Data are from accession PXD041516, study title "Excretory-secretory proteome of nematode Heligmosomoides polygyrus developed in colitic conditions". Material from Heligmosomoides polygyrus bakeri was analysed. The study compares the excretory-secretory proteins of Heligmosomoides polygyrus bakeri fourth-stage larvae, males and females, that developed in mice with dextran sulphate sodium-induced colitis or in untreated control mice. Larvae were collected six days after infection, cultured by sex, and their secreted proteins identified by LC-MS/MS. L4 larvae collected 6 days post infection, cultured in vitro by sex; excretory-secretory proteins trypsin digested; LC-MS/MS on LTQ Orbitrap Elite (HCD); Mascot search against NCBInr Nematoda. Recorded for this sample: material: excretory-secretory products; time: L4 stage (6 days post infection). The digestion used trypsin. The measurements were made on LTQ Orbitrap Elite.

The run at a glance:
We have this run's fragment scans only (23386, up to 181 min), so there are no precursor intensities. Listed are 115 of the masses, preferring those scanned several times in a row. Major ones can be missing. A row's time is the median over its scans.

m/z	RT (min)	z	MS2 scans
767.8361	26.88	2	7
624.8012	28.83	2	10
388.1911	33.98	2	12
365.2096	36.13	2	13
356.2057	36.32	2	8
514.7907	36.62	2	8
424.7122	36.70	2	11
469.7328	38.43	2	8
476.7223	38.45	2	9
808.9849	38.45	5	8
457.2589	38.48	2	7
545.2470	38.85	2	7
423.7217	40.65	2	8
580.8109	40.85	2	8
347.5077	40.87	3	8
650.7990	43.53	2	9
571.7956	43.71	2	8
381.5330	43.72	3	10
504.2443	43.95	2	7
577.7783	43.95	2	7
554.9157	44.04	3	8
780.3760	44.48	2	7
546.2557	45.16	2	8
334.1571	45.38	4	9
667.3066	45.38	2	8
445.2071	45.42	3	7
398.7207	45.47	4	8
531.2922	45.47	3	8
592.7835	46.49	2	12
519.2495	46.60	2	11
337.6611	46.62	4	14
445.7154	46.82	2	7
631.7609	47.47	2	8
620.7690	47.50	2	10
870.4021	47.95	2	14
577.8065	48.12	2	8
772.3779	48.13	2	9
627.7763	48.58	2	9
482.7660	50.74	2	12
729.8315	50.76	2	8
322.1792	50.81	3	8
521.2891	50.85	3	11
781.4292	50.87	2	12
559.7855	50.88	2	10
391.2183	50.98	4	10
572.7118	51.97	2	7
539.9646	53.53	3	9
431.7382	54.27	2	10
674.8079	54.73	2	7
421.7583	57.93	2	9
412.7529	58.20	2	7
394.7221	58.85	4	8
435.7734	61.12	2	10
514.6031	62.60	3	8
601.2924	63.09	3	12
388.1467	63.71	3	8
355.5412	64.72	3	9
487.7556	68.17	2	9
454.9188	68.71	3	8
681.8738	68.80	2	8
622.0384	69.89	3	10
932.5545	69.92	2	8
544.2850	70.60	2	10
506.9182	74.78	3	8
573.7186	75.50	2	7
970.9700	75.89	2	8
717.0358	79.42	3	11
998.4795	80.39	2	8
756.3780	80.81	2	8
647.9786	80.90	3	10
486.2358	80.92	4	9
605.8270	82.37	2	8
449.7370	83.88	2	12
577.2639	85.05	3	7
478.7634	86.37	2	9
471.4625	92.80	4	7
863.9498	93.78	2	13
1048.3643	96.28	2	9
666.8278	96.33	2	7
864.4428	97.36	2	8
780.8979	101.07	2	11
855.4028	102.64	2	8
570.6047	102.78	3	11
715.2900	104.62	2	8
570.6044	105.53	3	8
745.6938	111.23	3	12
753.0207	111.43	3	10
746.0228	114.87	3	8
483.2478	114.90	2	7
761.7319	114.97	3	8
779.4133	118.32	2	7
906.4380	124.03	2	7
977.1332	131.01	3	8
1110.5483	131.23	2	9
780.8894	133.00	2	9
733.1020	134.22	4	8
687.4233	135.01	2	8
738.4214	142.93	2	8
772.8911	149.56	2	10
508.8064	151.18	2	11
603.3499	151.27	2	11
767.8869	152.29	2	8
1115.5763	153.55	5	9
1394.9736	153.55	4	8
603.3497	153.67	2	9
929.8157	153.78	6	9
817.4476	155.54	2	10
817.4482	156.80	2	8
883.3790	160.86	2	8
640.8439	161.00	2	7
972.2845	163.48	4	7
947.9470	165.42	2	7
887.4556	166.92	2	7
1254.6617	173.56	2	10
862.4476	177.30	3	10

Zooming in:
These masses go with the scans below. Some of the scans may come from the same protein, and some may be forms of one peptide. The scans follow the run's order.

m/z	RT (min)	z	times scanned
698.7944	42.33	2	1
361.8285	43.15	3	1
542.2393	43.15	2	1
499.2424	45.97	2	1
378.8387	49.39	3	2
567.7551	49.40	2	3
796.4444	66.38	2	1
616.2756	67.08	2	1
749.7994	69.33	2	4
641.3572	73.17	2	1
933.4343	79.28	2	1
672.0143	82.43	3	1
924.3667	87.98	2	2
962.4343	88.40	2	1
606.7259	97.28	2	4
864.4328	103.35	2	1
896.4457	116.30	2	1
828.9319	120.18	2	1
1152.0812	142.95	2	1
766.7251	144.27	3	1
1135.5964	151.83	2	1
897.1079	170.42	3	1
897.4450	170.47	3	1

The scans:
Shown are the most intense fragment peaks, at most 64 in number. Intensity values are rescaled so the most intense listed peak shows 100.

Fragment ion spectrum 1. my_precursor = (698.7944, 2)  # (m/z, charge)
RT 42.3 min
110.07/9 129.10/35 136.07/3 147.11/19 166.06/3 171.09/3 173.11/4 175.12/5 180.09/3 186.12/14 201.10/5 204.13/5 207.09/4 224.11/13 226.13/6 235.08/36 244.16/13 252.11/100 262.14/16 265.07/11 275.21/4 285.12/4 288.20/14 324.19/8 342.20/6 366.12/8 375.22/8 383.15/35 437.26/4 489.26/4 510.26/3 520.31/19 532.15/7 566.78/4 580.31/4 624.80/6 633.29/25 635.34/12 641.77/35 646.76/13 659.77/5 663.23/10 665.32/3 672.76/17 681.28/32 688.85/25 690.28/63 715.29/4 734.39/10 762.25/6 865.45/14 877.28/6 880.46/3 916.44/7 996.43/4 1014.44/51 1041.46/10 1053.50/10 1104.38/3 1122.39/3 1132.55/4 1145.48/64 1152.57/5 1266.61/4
Likeliest peptide: NHMC[Methylthio]MVDTSGKK (confidence 99%)
Protein: EGF-like domain-containing protein (HPBE_LOCUS13416, A0A183FXV5)
Marked peaks: b(2) at 252.11 | y(10) at 1145.48 | prec-NH3^2 at 690.28 | y(9) at 1014.44 | b(2)-NH3 at 235.08 | b(3) at 383.15 | y(11)^2 at 641.77 | y(5) at 520.31 | y(1) at 147.11 | y(8) at 865.45 | a(2) at 224.11 | y(6) at 635.34 | y(7) at 734.39 | immonium H at 110.07 | b(3)-NH3 at 366.12 | b(4) at 532.15 | b(7) at 877.28 | b(6) at 762.25 | y(2) at 275.21 | y(9)-H2O at 996.43 | b(10) at 1122.39 | b(10)-H2O at 1104.38

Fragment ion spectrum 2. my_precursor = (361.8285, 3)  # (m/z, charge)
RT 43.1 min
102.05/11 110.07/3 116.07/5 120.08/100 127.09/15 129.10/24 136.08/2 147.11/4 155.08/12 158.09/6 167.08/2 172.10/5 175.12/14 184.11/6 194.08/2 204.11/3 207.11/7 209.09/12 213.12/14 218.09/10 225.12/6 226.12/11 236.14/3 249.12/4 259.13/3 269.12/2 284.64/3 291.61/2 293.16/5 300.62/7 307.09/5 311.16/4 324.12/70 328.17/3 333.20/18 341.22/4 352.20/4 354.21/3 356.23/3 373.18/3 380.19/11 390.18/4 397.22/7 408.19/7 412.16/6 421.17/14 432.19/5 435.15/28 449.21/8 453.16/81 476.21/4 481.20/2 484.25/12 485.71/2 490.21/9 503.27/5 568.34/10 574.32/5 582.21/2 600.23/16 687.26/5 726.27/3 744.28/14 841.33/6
Likeliest peptide: NKPGSFEC[Methylthio]R (confidence 99%)
Protein: EGF-like domain-containing protein (HPBE_LOCUS13416, A0A183FXV5)
Marked peaks: immonium F at 120.08 | y(3) at 453.16 | y(2) at 324.12 | y(3)-H2O at 435.15 | y(4) at 600.23 | internal PG-CO at 127.09 | y(6) at 744.28 | y(7)^2 at 421.17 | y(1) at 175.12 | internal PG at 155.08 | b(5) at 484.25 | b(4)-NH3 at 380.19 | b(2)-NH3 at 226.12 | immonium E at 102.05 | y(4)^2 at 300.62 | b(4) at 397.22 | y(7) at 841.33 | y(1)-NH3 at 158.09 | y(7)-H2O^2 at 412.16 | y(2)-NH3 at 307.09 | y(5) at 687.26 | y(8)-H2O^2 at 476.21 | y(6)-H2O at 726.27 | y(4)-H2O^2 at 291.61 | y(4)-H2O at 582.21

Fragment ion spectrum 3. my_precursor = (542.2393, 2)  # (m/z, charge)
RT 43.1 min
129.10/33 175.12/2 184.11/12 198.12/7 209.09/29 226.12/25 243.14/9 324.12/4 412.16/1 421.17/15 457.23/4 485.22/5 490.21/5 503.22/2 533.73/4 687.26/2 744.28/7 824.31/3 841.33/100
The same neutral mass as scan 2, at another charge and at about the same time. The peaks in common include scan 2's y(1), y(2), y(5), y(6), y(7) and y(7)^2.
Likeliest peptide: NKPGSFEC[Methylthio]R (confidence 99%)
Protein: EGF-like domain-containing protein (HPBE_LOCUS13416, A0A183FXV5)
Marked peaks: y(7) at 841.33 | b(2)-NH3 at 226.12 | y(7)^2 at 421.17 | b(2) at 243.14 | y(6) at 744.28 | y(8)^2 at 485.22 | y(2) at 324.12 | prec-NH3^2 at 533.73 | y(7)-NH3 at 824.31 | y(5) at 687.26 | y(1) at 175.12 | y(7)-H2O^2 at 412.16

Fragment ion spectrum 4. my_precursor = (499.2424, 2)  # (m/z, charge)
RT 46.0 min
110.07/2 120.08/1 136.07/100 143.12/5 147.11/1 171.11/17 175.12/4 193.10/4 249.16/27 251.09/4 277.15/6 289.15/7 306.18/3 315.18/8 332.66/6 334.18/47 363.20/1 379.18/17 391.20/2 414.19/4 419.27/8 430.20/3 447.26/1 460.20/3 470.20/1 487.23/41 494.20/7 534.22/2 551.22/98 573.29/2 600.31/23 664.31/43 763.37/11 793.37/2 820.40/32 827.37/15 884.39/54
Likeliest peptide: IGYIGDGM[Oxidation]R (confidence 99%)
Protein: EGF-like domain-containing protein (HPBE_LOCUS13416, A0A183FXV5)
Marked peaks: immonium Y at 136.07 | y(5) at 551.22 | y(8) at 884.39 | b(3) at 334.18 | y(6) at 664.31 | y(5)-CH4SO at 487.23 | y(8)-CH4SO at 820.40 | internal YI-CO at 249.16 | y(6)-CH4SO at 600.31 | b(2) at 171.11 | y(3) at 379.18 | y(7) at 827.37 | y(7)-CH4SO at 763.37 | a(4) at 419.27 | y(3)-CH4SO at 315.18 | y(4) at 494.20 | internal YI at 277.15 | y(6)^2 at 332.66 | a(2) at 143.12 | y(1) at 175.12 | y(7)^2 at 414.19 | a(3) at 306.18 | y(4)-CH4SO at 430.20 | internal GYIG at 391.20 | b(4) at 447.26

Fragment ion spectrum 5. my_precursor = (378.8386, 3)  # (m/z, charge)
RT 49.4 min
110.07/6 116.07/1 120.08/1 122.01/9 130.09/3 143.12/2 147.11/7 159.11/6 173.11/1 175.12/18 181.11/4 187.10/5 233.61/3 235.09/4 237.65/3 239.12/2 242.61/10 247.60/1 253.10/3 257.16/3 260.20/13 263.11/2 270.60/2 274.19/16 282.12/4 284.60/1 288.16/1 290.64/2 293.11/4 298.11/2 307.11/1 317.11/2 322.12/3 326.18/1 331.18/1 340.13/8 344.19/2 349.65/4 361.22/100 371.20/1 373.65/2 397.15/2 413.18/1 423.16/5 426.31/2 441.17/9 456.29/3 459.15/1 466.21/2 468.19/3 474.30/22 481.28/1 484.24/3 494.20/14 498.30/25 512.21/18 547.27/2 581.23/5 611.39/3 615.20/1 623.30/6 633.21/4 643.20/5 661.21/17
Likeliest peptide: SDHTAC[Methylthio]LSVR (confidence 99%)
Protein: EGF-like domain-containing protein (HPBE_LOCUS13416, A0A183FXV5)
Marked peaks: y(3) at 361.22 | y(4) at 474.30 | b(5) at 512.21 | y(1) at 175.12 | b(6) at 661.21 | y(2) at 274.19 | b(5)-H2O at 494.20 | b(4) at 441.17 | b(3) at 340.13 | immonium H at 110.07 | y(5) at 623.30 | b(4)-H2O at 423.16 | b(6)-H2O at 643.20 | a(6) at 633.21 | y(3)^2 at 181.11 | y(4)-H2O at 456.29 | internal DH at 253.10 | y(4)^2 at 237.65 | y(3)-NH3 at 344.19 | internal HTAC[Methylthio] at 459.15 | a(4) at 413.18 | b(5)-H2O^2 at 247.60

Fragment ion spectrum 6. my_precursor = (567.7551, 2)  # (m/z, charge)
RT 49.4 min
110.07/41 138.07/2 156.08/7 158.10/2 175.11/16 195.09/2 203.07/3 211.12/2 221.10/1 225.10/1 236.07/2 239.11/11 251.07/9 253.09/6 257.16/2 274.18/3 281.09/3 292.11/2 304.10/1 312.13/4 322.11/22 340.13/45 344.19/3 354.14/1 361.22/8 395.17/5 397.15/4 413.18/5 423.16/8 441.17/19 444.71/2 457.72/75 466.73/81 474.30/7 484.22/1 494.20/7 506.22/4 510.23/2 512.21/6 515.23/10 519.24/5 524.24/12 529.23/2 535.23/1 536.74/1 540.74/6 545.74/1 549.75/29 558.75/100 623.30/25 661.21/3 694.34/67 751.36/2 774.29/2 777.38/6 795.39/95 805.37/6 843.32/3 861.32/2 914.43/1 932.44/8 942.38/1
The same neutral mass as scan 5, in a different charge state and at about the same time. The peaks in common include that scan's b(3), b(4), b(5), b(6), y(3), y(4) and y(5).
Likeliest peptide: SDHTAC[Methylthio]LSVR (confidence 99%)
Protein: EGF-like domain-containing protein (HPBE_LOCUS13416, A0A183FXV5)
Marked peaks: prec-H2O^2 at 558.75 | y(7) at 795.39 | y(8)^2 at 466.73 | y(8)-H2O^2 at 457.72 | y(6) at 694.34 | b(3) at 340.13 | immonium H at 110.07 | y(5) at 623.30 | b(3)-H2O at 322.11 | b(4) at 441.17 | y(9)^2 at 524.24 | internal HT at 239.11 | y(9)-H2O^2 at 515.23 | b(4)-H2O at 423.16 | y(8) at 932.44 | y(3) at 361.22 | y(4) at 474.30 | b(5)-H2O at 494.20 | b(5) at 512.21 | y(7)-H2O at 777.38 | internal DH at 253.09 | a(4) at 413.18 | a(3) at 312.13 | b(2) at 203.07 | b(8)-H2O at 843.32 | b(6) at 661.21 | y(2)-NH3 at 257.16 | b(7) at 774.29 | b(8) at 861.32 | y(1)-NH3 at 158.10 | internal HT-CO at 211.12 | internal DHT at 354.14 | y(8)-H2O at 914.43 | b(9)-H2O at 942.38 | internal HT-H2O at 221.10 | a(5) at 484.22 | internal DH-CO at 225.10

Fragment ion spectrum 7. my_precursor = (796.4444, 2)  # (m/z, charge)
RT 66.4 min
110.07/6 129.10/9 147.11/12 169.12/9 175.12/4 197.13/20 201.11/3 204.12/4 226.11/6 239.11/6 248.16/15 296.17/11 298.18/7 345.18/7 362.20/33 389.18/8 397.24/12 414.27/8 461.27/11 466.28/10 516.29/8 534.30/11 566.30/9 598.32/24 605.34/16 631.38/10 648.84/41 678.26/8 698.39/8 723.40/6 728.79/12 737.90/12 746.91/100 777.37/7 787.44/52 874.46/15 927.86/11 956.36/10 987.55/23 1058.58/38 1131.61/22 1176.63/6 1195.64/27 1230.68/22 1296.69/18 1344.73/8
Likeliest peptide: VPVTHALNEGLVNTK (confidence 99%)
Protein: SH3 domain-containing protein (A0A183FIV8)
Marked peaks: y(14)^2 at 746.91 | prec-H2O^2 at 787.44 | y(10) at 1058.58 | y(3) at 362.20 | y(11) at 1195.64 | y(11)^2 at 598.32 | y(9) at 987.55 | b(11) at 1131.61 | b(12) at 1230.68 | b(2) at 197.13 | y(12) at 1296.69 | b(6) at 605.34 | y(2) at 248.16 | y(8) at 874.46 | y(1) at 147.11 | b(4) at 397.24 | y(14)-H2O^2 at 737.90 | b(5) at 534.30 | y(4) at 461.27 | y(6) at 631.38 | y(1)-H2O at 129.10 | y(13)^2 at 698.39 | b(13) at 1344.73 | y(3)-NH3 at 345.18 | internal PVT at 298.18 | b(14)^2 at 723.40 | internal TH at 239.11 | immonium H at 110.07

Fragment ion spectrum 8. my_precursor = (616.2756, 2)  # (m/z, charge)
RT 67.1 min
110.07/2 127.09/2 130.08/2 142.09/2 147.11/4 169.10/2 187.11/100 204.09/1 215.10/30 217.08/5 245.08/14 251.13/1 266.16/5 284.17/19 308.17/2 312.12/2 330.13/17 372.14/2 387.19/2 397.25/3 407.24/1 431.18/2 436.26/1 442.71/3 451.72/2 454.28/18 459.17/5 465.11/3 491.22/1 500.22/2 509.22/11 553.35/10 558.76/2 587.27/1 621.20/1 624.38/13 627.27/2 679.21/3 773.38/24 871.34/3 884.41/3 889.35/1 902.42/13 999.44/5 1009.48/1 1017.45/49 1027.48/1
Likeliest peptide: DVDEC[Methylthio]AVGLHK (confidence 99%)
Protein: EGF-like domain-containing protein (HPBE_LOCUS13416, A0A183FXV5)
Marked peaks: a(2) at 187.11 | y(9) at 1017.45 | b(2) at 215.10 | y(7) at 773.38 | y(2) at 284.17 | y(4) at 454.28 | b(3) at 330.13 | internal DE at 245.08 | y(8) at 902.42 | y(6) at 624.38 | y(9)^2 at 509.22 | y(5) at 553.35 | y(9)-H2O at 999.44 | b(4) at 459.17 | internal DE-CO at 217.08 | y(2)-H2O at 266.16 | y(1) at 147.11 | y(8)-H2O at 884.41 | y(3) at 397.25 | y(8)-H2O^2 at 442.71 | b(6) at 679.21 | internal DEC[Methylthio]A at 465.11 | immonium H at 110.07 | internal GLH at 308.17 | y(10)^2 at 558.76 | a(4) at 431.18 | y(8)^2 at 451.72 | y(7)^2 at 387.19 | b(3)-H2O at 312.12 | internal VGLH at 407.24 | y(4)-H2O at 436.26

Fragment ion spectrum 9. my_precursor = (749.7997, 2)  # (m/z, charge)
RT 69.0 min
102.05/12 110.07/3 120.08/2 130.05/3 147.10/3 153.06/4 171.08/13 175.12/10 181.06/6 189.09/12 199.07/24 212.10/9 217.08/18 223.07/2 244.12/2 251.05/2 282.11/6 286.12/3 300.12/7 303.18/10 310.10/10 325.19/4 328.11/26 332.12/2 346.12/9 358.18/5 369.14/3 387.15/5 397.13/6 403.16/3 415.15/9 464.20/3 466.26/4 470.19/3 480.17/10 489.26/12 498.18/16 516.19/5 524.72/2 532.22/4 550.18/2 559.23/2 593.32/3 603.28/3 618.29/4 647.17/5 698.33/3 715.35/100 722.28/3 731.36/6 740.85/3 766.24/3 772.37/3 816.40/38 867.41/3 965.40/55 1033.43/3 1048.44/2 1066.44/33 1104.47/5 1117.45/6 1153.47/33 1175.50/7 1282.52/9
Likeliest peptide: ESESTC[Methylthio]TPEWQR (confidence 99%)
Protein: EGF-like domain-containing protein (HPBE_LOCUS13416, A0A183FXV5)
Marked peaks: y(5) at 715.35 | y(7) at 965.40 | y(6) at 816.40 | y(8) at 1066.44 | y(9) at 1153.47 | b(3)-H2O at 328.11 | b(2)-H2O at 199.07 | b(2) at 217.08 | a(1) at 102.05 | a(2) at 189.09 | y(3) at 489.26 | y(2) at 303.18 | y(1) at 175.12 | b(3) at 346.12 | y(10) at 1282.52 | b(4)-H2O at 415.15 | b(5)-H2O at 516.19 | y(5)-NH3 at 698.33 | b(7)-H2O at 766.24 | y(8)-H2O^2 at 524.72 | internal TC[Methylthio] at 251.05 | y(8)-H2O at 1048.44

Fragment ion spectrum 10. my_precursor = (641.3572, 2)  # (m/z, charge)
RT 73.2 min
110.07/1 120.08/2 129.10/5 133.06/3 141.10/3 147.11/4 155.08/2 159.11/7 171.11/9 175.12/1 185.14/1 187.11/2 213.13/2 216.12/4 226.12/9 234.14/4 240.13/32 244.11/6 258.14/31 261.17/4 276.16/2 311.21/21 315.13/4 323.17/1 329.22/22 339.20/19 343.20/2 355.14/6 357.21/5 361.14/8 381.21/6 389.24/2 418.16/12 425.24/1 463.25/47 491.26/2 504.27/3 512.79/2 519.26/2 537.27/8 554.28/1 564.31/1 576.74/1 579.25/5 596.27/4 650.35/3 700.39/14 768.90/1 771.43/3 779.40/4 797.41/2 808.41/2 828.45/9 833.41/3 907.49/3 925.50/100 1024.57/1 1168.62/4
Likeliest peptide: IGSVPGAPVDIEK (confidence 99%)
Protein: NTR domain-containing protein (HPBE_LOCUS18793, A0A183G9Z4)
Marked peaks: y(9) at 925.50 | y(9)^2 at 463.25 | b(3)-H2O at 240.13 | b(3) at 258.14 | a(4) at 329.22 | b(4)-H2O at 339.20 | y(6) at 700.39 | b(2) at 171.11 | y(8) at 828.45 | internal PGAPVD at 537.27 | b(4) at 357.21 | y(1) at 147.11 | y(12) at 1168.62 | y(7) at 771.43 | y(4) at 504.27 | y(9)-H2O at 907.49 | y(10)^2 at 512.79 | internal PG at 155.08 | y(3) at 389.24 | internal SV at 187.11 | y(2) at 276.16 | internal PGAP at 323.17 | internal PVDI at 425.24 | y(10) at 1024.57 | b(7)-H2O at 564.31

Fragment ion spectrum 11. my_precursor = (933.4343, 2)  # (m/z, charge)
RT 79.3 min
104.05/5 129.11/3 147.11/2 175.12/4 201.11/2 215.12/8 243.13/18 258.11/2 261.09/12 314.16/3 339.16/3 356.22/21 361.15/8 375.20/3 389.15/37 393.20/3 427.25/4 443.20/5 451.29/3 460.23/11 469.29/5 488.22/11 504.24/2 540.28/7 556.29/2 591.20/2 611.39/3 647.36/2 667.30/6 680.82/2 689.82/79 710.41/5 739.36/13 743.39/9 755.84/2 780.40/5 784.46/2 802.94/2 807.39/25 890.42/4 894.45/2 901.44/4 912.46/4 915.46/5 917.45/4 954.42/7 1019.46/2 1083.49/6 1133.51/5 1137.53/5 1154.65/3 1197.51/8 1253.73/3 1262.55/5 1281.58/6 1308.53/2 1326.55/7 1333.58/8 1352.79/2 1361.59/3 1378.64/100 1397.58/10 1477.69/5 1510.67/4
Likeliest peptide: GAMEVPGSGYHIYEAER (confidence 90%)
Protein: SH3 domain-containing protein (A0A183FIV8)
Marked peaks: y(12) at 1378.64 | y(12)^2 at 689.82 | b(4) at 389.15 | y(13)^2 at 739.36 | internal ME at 261.09 | b(5) at 488.22 | a(5) at 460.23 | a(4) at 361.15 | y(5) at 667.30 | y(11) at 1281.58 | y(9) at 1137.53 | y(6) at 780.40 | y(13) at 1477.69 | y(7) at 917.45 | y(1) at 175.12 | y(12)-NH3 at 1361.59 | y(3) at 375.20 | y(12)-H2O^2 at 680.82 | y(4) at 504.24

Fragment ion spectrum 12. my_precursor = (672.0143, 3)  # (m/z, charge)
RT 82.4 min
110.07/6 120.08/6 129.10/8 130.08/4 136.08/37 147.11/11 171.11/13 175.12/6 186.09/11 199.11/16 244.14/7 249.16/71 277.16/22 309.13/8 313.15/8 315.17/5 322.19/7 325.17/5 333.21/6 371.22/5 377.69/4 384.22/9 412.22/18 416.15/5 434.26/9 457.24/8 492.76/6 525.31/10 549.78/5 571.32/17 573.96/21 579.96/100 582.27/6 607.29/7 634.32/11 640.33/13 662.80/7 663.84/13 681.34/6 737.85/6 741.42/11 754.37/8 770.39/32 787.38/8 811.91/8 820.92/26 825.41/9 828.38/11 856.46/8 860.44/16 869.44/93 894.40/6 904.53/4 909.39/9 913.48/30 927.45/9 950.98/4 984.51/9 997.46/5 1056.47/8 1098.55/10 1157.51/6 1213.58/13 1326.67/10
Likeliest peptide: IYPTGGVLDNAGDAVHTSVK (confidence 99%)
Protein: SH3 domain-containing protein (A0A183FIV8)
Marked peaks: y(18)^3 at 579.96 | y(18)^2 at 869.44 | a(2) at 249.16 | immonium Y at 136.08 | y(16)^2 at 770.39 | y(9) at 913.48 | y(17)^2 at 820.92 | b(2) at 277.16 | internal PTGGV at 412.22 | y(5) at 571.32 | y(18)-H2O^2 at 860.44 | internal PT at 199.11 | y(12) at 1213.58 | y(13)^2 at 663.84 | internal NA at 186.09 | y(1) at 147.11 | y(19)^3 at 634.32 | internal PTGGVL at 525.31 | y(13) at 1326.67 | y(11) at 1098.55 | y(10) at 984.51 | y(4) at 434.26 | y(9)^2 at 457.24 | y(8) at 856.46 | y(17)-H2O^2 at 811.91 | y(12)^2 at 607.29 | immonium H at 110.07 | y(3) at 333.21 | y(10)^2 at 492.76 | y(11)^2 at 549.78 | y(7)^2 at 371.22 | internal TGGV at 315.17 | y(19)^2 at 950.98

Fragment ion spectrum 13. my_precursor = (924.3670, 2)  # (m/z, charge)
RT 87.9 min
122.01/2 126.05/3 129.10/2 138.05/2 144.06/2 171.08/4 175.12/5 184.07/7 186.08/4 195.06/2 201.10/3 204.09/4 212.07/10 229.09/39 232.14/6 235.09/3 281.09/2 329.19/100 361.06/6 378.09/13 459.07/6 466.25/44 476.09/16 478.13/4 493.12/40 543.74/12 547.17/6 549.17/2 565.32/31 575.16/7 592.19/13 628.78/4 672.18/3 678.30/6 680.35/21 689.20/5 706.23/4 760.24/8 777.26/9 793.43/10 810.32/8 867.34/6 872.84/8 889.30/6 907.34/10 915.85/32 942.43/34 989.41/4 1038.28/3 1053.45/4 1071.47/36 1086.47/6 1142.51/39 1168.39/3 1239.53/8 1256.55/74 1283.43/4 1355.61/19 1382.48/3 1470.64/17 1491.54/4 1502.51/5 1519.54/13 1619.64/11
Likeliest peptide: NNC[Methylthio]DVNAEC[Methylthio]IDVHPGR (confidence 99%)
Protein: EGF-like domain-containing protein (HPBE_LOCUS13416, A0A183FXV5)
Marked peaks: y(3) at 329.19 | y(11) at 1256.55 | y(4) at 466.25 | b(4) at 493.12 | y(10) at 1142.51 | b(2) at 229.09 | y(9) at 1071.47 | y(8) at 942.43 | prec-NH3^2 at 915.85 | y(5) at 565.32 | y(6) at 680.35 | y(12) at 1355.61 | y(13) at 1470.64 | b(4)-NH3 at 476.09 | b(5) at 592.19 | b(3) at 378.09 | b(13) at 1519.54 | y(14) at 1619.64 | b(2)-NH3 at 212.07 | y(7) at 793.43 | b(7) at 777.26 | y(14)^2 at 810.32 | b(7)-NH3 at 760.24 | y(11)-NH3 at 1239.53 | b(5)-NH3 at 575.16 | y(15)^2 at 867.34 | b(3)-NH3 at 361.06 | y(2) at 232.14 | b(13)-NH3 at 1502.51 | y(1) at 175.12 | b(6)-NH3 at 689.20 | b(6) at 706.23 | y(11)^2 at 628.78 | y(9)-H2O at 1053.45 | a(13) at 1491.54 | a(2) at 201.10 | b(12) at 1382.48 | b(9)-NH3 at 1038.28 | b(10) at 1168.39

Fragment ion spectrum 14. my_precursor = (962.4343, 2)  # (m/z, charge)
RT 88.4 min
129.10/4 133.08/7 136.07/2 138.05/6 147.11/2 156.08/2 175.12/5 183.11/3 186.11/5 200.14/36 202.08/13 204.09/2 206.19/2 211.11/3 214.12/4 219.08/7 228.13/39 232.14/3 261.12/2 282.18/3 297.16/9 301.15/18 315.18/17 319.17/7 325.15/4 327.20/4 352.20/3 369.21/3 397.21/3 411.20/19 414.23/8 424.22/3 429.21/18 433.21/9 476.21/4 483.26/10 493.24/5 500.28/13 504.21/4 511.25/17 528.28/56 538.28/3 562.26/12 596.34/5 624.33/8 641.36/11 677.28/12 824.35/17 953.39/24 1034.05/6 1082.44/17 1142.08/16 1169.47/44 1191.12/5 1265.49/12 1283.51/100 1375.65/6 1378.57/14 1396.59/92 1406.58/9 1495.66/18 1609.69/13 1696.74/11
Likeliest peptide: NLSNVINSEEFDENSGR (confidence 99%)
Protein: SH3 domain-containing protein (A0A183FIV8)
Marked peaks: y(11) at 1283.51 | y(12) at 1396.59 | b(5) at 528.28 | y(10) at 1169.47 | b(2) at 228.13 | a(2) at 200.14 | y(8) at 953.39 | b(4)-H2O at 411.20 | y(13) at 1495.66 | b(4) at 429.21 | internal SNV at 301.15 | b(5)-NH3 at 511.25 | y(7) at 824.35 | y(9) at 1082.44 | y(12)-H2O at 1378.57 | a(5) at 500.28 | y(14) at 1609.69 | y(5) at 562.26 | y(11)-H2O at 1265.49 | y(6) at 677.28 | b(6) at 641.36 | y(15) at 1696.74 | b(3)-H2O at 297.16 | y(4) at 433.21 | internal LSNV at 414.23 | b(6)-NH3 at 624.33 | y(3) at 319.17 | y(1) at 175.12 | internal NV at 214.12 | internal NVI at 327.20 | y(2) at 232.14 | b(2)-NH3 at 211.11

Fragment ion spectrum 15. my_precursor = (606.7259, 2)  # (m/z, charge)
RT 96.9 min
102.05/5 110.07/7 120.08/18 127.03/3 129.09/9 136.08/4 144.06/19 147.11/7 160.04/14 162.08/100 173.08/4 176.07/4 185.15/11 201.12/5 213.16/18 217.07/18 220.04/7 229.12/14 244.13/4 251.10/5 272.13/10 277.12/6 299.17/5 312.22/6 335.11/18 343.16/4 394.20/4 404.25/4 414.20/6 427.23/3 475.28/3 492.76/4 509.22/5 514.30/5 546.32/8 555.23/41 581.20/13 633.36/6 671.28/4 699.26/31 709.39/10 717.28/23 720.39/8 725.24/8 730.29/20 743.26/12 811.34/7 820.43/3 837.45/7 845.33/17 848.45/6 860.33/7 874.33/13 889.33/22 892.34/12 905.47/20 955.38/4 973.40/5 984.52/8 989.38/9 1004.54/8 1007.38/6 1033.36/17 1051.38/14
Likeliest peptide: no peptide assigned

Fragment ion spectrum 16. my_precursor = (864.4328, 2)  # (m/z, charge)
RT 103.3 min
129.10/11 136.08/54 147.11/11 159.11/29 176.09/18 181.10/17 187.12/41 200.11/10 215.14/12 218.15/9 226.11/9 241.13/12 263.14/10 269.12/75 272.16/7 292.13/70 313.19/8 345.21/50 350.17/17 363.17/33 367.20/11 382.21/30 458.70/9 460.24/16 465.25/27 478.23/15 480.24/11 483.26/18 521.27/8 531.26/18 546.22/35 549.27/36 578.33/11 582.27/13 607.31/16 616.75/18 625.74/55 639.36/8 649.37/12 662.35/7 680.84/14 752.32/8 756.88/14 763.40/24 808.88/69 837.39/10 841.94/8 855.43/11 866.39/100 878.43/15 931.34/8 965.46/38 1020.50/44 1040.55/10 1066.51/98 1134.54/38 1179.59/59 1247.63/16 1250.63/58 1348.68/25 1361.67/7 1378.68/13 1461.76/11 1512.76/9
Likeliest peptide: SVYQAITSDGVFDPTK (confidence 90%)
Protein: SH3 domain-containing protein (A0A183FIV8)
Marked peaks: y(10) at 1066.51 | y(11) at 1179.59 | y(12) at 1250.63 | immonium Y at 136.08 | y(3) at 345.21 | b(9) at 965.46 | b(5) at 549.27 | internal YQA at 363.17 | b(7) at 763.40 | b(5)-H2O at 531.26 | b(3) at 350.17 | y(5) at 607.31 | y(4) at 460.24 | y(8) at 878.43 | b(4) at 478.23 | y(13)-H2O^2 at 680.84 | y(13) at 1378.68 | prec-H2O^2 at 855.43 | y(1) at 147.11 | a(5) at 521.27 | internal QAI at 313.19 | b(6) at 662.35 | y(13)-NH3 at 1361.67

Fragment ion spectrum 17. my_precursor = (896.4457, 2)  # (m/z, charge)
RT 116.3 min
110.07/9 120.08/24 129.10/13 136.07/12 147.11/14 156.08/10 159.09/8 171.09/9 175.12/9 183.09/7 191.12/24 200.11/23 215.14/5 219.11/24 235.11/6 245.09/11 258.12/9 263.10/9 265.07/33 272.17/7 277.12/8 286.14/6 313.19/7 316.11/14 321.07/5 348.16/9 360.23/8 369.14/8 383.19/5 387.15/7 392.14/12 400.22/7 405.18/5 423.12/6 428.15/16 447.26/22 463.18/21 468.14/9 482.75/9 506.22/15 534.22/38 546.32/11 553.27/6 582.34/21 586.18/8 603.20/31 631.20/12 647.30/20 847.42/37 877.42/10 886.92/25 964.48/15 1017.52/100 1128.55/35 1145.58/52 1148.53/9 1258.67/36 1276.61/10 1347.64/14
Likeliest peptide: AFEDALQGLDADVSNVK (confidence 99%)
Protein: SH3 domain-containing protein (A0A183FIV8)
Marked peaks: y(10) at 1017.52 | y(11) at 1145.58 | b(5) at 534.22 | y(8) at 847.42 | y(12) at 1258.67 | y(11)-NH3 at 1128.55 | immonium F at 120.08 | a(2) at 191.12 | b(2) at 219.11 | y(4) at 447.26 | b(4) at 463.18 | b(6) at 647.30 | a(5) at 506.22 | y(1) at 147.11 | internal EDA at 316.11 | internal FED at 392.14 | y(5) at 546.32 | b(3) at 348.16 | internal FE at 277.12 | y(3) at 360.23 | internal VSNV at 400.22 | internal ALQ at 313.19

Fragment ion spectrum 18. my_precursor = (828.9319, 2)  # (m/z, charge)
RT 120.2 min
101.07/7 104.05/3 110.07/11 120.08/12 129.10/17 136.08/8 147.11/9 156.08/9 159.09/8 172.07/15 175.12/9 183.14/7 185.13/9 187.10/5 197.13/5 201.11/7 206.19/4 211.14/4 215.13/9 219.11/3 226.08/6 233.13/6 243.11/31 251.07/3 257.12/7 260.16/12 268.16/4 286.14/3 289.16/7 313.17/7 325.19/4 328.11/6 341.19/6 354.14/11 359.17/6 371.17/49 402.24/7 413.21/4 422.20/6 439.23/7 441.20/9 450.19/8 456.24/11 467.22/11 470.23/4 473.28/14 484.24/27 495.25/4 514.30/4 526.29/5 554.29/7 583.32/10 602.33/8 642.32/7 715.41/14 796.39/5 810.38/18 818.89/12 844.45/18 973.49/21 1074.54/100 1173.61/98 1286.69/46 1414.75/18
Likeliest peptide: NGAQIVTEELEALNR (confidence 99%)
Protein: SH3 domain-containing protein (A0A183FIV8)
Marked peaks: y(9) at 1074.54 | y(10) at 1173.61 | b(4) at 371.17 | y(11) at 1286.69 | b(3) at 243.11 | y(8) at 973.49 | y(12) at 1414.75 | y(7) at 844.45 | b(2) at 172.07 | y(4) at 473.28 | y(6) at 715.41 | b(4)-NH3 at 354.14 | b(5)-NH3 at 467.22 | b(6) at 583.32 | internal AL at 185.13 | y(1) at 175.12 | y(5) at 602.33 | immonium Q at 101.07 | y(3) at 402.24 | internal GAQ at 257.12 | y(2) at 289.16 | b(3)-NH3 at 226.08 | b(8)-NH3 at 796.39

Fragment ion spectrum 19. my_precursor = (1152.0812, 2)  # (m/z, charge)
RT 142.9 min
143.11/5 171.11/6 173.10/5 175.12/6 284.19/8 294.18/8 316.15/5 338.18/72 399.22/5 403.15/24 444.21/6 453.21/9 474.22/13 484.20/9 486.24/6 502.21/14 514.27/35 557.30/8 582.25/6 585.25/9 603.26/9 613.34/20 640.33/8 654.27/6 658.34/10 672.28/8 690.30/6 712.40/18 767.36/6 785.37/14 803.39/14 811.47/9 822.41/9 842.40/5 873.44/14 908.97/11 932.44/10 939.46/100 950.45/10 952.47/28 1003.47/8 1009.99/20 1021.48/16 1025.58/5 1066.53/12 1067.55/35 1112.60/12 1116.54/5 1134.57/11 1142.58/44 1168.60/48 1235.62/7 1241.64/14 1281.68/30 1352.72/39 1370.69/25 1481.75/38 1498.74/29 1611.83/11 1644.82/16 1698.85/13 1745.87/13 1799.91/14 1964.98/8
Likeliest peptide: GLIDSATYEALTKPFLEDYR selected as M+1 (confidence 99%)
Protein: SH3 domain-containing protein (A0A183FIV8)
Marked peaks: y(7) at 939.46 | y(2) at 338.18 | y(9) at 1168.60 | prec-H2O^2 at 1142.58 | y(11) at 1352.72 | y(12) at 1481.75 | y(8) at 1067.55 | y(10) at 1281.68 | y(16)^2 at 952.47 | y(17)^2 at 1009.99 | y(13) at 1644.82 | b(10) at 1021.48 | b(8)-H2O at 803.39 | y(14)^2 at 873.44 | y(14) at 1745.87 | y(18)^2 at 1066.53 | b(11) at 1134.57 | y(15)^2 at 908.97 | b(9) at 950.45 | b(7) at 658.34 | b(9)-H2O at 932.44 | y(3) at 453.21 | b(7)-H2O at 640.33 | b(10)-H2O at 1003.47 | b(18) at 1964.98 | b(6) at 557.30 | b(12) at 1235.62 | y(1) at 175.12 | y(4) at 582.25 | b(11)-H2O at 1116.54 | b(4) at 399.22 | y(6) at 842.40 | internal IDS at 316.15

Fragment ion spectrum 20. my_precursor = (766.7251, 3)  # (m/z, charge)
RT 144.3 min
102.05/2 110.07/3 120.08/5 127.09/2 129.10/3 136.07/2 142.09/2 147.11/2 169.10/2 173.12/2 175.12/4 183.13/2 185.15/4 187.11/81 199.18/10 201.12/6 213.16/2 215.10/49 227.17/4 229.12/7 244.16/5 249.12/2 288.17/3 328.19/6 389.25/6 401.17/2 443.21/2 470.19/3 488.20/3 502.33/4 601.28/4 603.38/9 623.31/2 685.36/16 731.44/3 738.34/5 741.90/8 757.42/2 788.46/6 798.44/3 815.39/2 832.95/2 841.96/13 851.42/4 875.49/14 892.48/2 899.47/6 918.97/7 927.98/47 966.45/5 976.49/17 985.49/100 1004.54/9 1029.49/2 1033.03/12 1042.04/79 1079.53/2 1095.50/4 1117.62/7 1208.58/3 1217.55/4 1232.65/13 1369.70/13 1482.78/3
Likeliest peptide: DVIDGDSLLHDLESGQTLTLR selected as M+1 (confidence 99%)
Protein: SH3 domain-containing protein (A0A183FIV8)
Marked peaks: y(18)^2 at 985.49 | a(2) at 187.11 | y(19)^2 at 1042.04 | b(2) at 215.10 | y(17)^2 at 927.98 | y(18)-H2O^2 at 976.49 | y(12)^2 at 685.36 | y(8) at 875.49 | y(15)^2 at 841.96 | y(12) at 1369.70 | y(11) at 1232.65 | y(19)-H2O^2 at 1033.03 | y(9) at 1004.54 | y(5) at 603.38 | y(13)^2 at 741.90 | internal ID at 229.12 | y(10) at 1117.62 | y(17)-H2O^2 at 918.97 | y(7) at 788.46 | y(16)^2 at 899.47 | b(3) at 328.19 | internal SL at 201.12 | y(3) at 389.25 | y(4) at 502.33 | y(1) at 175.12 | internal LL at 227.17 | immonium H at 110.07 | y(14)^2 at 798.44 | y(13) at 1482.78 | y(6) at 731.44 | internal IDGD at 401.17 | b(4) at 443.21 | y(15)-H2O^2 at 832.95 | internal VI at 213.16 | immonium E at 102.05

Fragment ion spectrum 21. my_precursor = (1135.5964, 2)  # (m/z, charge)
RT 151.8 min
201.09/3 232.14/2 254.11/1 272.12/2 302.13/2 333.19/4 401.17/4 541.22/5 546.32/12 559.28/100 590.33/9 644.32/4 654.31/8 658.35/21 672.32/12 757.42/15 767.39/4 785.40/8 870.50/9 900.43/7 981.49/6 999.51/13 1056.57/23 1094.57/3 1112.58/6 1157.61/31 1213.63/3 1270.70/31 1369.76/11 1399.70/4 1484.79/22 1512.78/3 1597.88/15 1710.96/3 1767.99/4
Likeliest peptide: EAAETGLLDVLTGEIVVPETGR selected as M+1 (confidence 99%)
Protein: SH3 domain-containing protein (A0A183FIV8)
Marked peaks: y(5) at 559.28 | y(12) at 1270.70 | y(11) at 1157.61 | y(10) at 1056.57 | y(14) at 1484.79 | y(6) at 658.35 | y(15) at 1597.88 | y(7) at 757.42 | b(10) at 999.51 | b(7) at 672.32 | y(13) at 1369.76 | y(8) at 870.50 | b(7)-H2O at 654.31 | b(8) at 785.40 | b(9) at 900.43 | b(11) at 1112.58 | b(10)-H2O at 981.49 | b(6)-H2O at 541.22 | b(8)-H2O at 767.39 | y(3) at 333.19 | a(7) at 644.32 | b(14) at 1399.70 | y(17) at 1767.99 | b(12) at 1213.63 | b(2) at 201.09 | y(16) at 1710.96 | b(15) at 1512.78 | b(11)-H2O at 1094.57 | b(3) at 272.12 | y(2) at 232.14 | internal AET at 302.13 | b(3)-H2O at 254.11

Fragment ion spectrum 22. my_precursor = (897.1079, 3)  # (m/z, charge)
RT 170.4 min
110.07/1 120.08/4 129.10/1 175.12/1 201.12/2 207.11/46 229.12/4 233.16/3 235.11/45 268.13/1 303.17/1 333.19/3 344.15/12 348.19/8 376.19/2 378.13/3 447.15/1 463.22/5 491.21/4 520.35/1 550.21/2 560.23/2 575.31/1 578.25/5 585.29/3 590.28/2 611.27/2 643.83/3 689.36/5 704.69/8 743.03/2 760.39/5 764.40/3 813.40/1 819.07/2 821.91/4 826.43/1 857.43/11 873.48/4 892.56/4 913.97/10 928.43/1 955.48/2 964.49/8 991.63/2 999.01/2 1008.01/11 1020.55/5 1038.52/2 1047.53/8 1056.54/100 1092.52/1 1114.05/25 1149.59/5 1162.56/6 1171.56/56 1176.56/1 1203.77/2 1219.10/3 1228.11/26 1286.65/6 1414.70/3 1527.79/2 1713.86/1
Likeliest peptide: SFIDDPSTLADLQHEFLANLEASR (confidence 99%)
Protein: SH3 domain-containing protein (A0A183FIV8)
Marked peaks: y(19)^2 at 1056.54 | y(21)^2 at 1171.56 | a(2) at 207.11 | b(2) at 235.11 | y(22)^2 at 1228.11 | y(20)^2 at 1114.05 | internal IDD at 344.15 | y(18)^2 at 1008.01 | y(15)^2 at 857.43 | y(16)^2 at 913.97 | y(17)^2 at 964.49 | b(3) at 348.19 | y(19)-H2O^2 at 1047.53 | y(11) at 1286.65 | y(21)-H2O^2 at 1162.56 | y(9) at 1020.55 | y(10) at 1149.59 | b(4) at 463.22 | b(5) at 578.25 | y(6) at 689.36 | y(7) at 760.39 | y(14)^2 at 821.91 | internal ID at 229.12 | immonium F at 120.08 | internal FIDD at 491.21 | y(8) at 873.48 | y(13)^2 at 764.40 | y(11)^2 at 643.83 | y(12) at 1414.70 | y(22)-H2O^2 at 1219.10 | internal PSTLAD at 585.29 | y(3) at 333.19 | y(13) at 1527.79 | y(18)-H2O^2 at 999.01 | internal FID at 376.19 | y(22)^3 at 819.07 | y(17)-H2O^2 at 955.48 | b(5)-H2O at 560.23 | y(14)-NH3^2 at 813.40 | y(15) at 1713.86 | y(5) at 575.31 | y(1) at 175.12 | immonium H at 110.07

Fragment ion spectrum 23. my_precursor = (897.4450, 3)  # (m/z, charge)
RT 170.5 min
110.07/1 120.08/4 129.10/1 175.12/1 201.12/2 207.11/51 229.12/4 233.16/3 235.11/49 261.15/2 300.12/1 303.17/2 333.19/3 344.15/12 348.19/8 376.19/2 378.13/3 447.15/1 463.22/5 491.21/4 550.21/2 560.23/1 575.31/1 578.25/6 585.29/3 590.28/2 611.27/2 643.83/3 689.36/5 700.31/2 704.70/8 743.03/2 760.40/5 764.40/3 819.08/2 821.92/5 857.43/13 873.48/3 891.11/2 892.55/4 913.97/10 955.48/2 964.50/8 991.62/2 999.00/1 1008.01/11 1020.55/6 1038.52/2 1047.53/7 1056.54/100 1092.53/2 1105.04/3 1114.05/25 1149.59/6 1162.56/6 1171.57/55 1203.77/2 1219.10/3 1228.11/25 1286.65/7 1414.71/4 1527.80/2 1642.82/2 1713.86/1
Likeliest peptide: SFIDDPSTLADLQHEFLANLEASR selected as M+1 (confidence 99%)
Protein: SH3 domain-containing protein (A0A183FIV8)
Marked peaks: y(19)^2 at 1056.54 | y(21)^2 at 1171.57 | a(2) at 207.11 | b(2) at 235.11 | y(20)^2 at 1114.05 | y(22)^2 at 1228.11 | y(15)^2 at 857.43 | internal IDD at 344.15 | y(18)^2 at 1008.01 | y(16)^2 at 913.97 | y(17)^2 at 964.50 | b(3) at 348.19 | y(19)-H2O^2 at 1047.53 | y(11) at 1286.65 | y(10) at 1149.59 | y(21)-H2O^2 at 1162.56 | b(5) at 578.25 | y(9) at 1020.55 | y(7) at 760.40 | b(4) at 463.22 | y(14)^2 at 821.92 | y(6) at 689.36 | internal ID at 229.12 | internal FIDD at 491.21 | immonium F at 120.08 | y(12) at 1414.71 | internal PSTLAD at 585.29 | y(8) at 873.48 | y(13)^2 at 764.40 | y(11)^2 at 643.83 | y(3) at 333.19 | y(22)-H2O^2 at 1219.10 | y(13) at 1527.80 | y(14) at 1642.82 | prec-H2O^3 at 891.11 | internal FID at 376.19 | y(22)^3 at 819.08 | y(15) at 1713.86 | y(18)-H2O^2 at 999.00 | y(5) at 575.31 | immonium H at 110.07 | internal DPS at 300.12 | y(1) at 175.12 | b(5)-H2O at 560.23

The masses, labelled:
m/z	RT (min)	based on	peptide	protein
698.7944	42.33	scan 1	NHMC[Methylthio]MVDTSGKK	EGF-like domain-containing protein (A0A183FXV5)
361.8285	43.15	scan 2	NKPGSFEC[Methylthio]R	EGF-like domain-containing protein (A0A183FXV5)
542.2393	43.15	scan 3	NKPGSFEC[Methylthio]R	EGF-like domain-containing protein (A0A183FXV5)
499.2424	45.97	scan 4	IGYIGDGM[Oxidation]R	EGF-like domain-containing protein (A0A183FXV5)
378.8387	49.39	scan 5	SDHTAC[Methylthio]LSVR	EGF-like domain-containing protein (A0A183FXV5)
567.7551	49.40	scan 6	SDHTAC[Methylthio]LSVR	EGF-like domain-containing protein (A0A183FXV5)
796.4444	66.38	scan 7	VPVTHALNEGLVNTK	SH3 domain-containing protein (A0A183FIV8)
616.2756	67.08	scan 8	DVDEC[Methylthio]AVGLHK	EGF-like domain-containing protein (A0A183FXV5)
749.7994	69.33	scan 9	ESESTC[Methylthio]TPEWQR	EGF-like domain-containing protein (A0A183FXV5)
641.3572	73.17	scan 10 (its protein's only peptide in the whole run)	IGSVPGAPVDIEK	NTR domain-containing protein (A0A183G9Z4) (rests on one peptide)
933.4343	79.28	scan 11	GAMEVPGSGYHIYEAER	SH3 domain-containing protein (A0A183FIV8)
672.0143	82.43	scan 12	IYPTGGVLDNAGDAVHTSVK	SH3 domain-containing protein (A0A183FIV8)
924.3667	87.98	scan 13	NNC[Methylthio]DVNAEC[Methylthio]IDVHPGR	EGF-like domain-containing protein (A0A183FXV5)
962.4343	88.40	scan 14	NLSNVINSEEFDENSGR	SH3 domain-containing protein (A0A183FIV8)
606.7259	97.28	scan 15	unknown	-
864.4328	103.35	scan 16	SVYQAITSDGVFDPTK	SH3 domain-containing protein (A0A183FIV8)
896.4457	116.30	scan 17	AFEDALQGLDADVSNVK	SH3 domain-containing protein (A0A183FIV8)
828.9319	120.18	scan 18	NGAQIVTEELEALNR	SH3 domain-containing protein (A0A183FIV8)
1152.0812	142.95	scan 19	GLIDSATYEALTKPFLEDYR selected as M+1	SH3 domain-containing protein (A0A183FIV8)
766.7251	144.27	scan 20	DVIDGDSLLHDLESGQTLTLR selected as M+1	SH3 domain-containing protein (A0A183FIV8)
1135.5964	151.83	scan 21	EAAETGLLDVLTGEIVVPETGR selected as M+1	SH3 domain-containing protein (A0A183FIV8)
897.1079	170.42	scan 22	SFIDDPSTLADLQHEFLANLEASR	SH3 domain-containing protein (A0A183FIV8)
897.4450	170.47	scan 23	SFIDDPSTLADLQHEFLANLEASR selected as M+1	SH3 domain-containing protein (A0A183FIV8)

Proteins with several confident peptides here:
- Scans 1, 2, 3, 4, 5, 6, 8, 9 and 13: 7 peptides of EGF-like domain-containing protein (HPBE_LOCUS13416, A0A183FXV5). These scans cover residues 48-58, 119-130, 207-215, 246-255, 378-389, 437-452 and 459-467 of its 525 residues.
- Scans 7, 11, 12, 14, 16, 17, 18, 19, 20, 21, 22 and 23: 11 peptides of SH3 domain-containing protein (A0A183FIV8). These scans cover residues 529-545, 716-730, 1640-1656, 1865-1884, 2363-2378, 2382-2396, 2418-2437, 2546-2562, 2581-2601, 2713-2736 and 2757-2778 of its 2878 residues.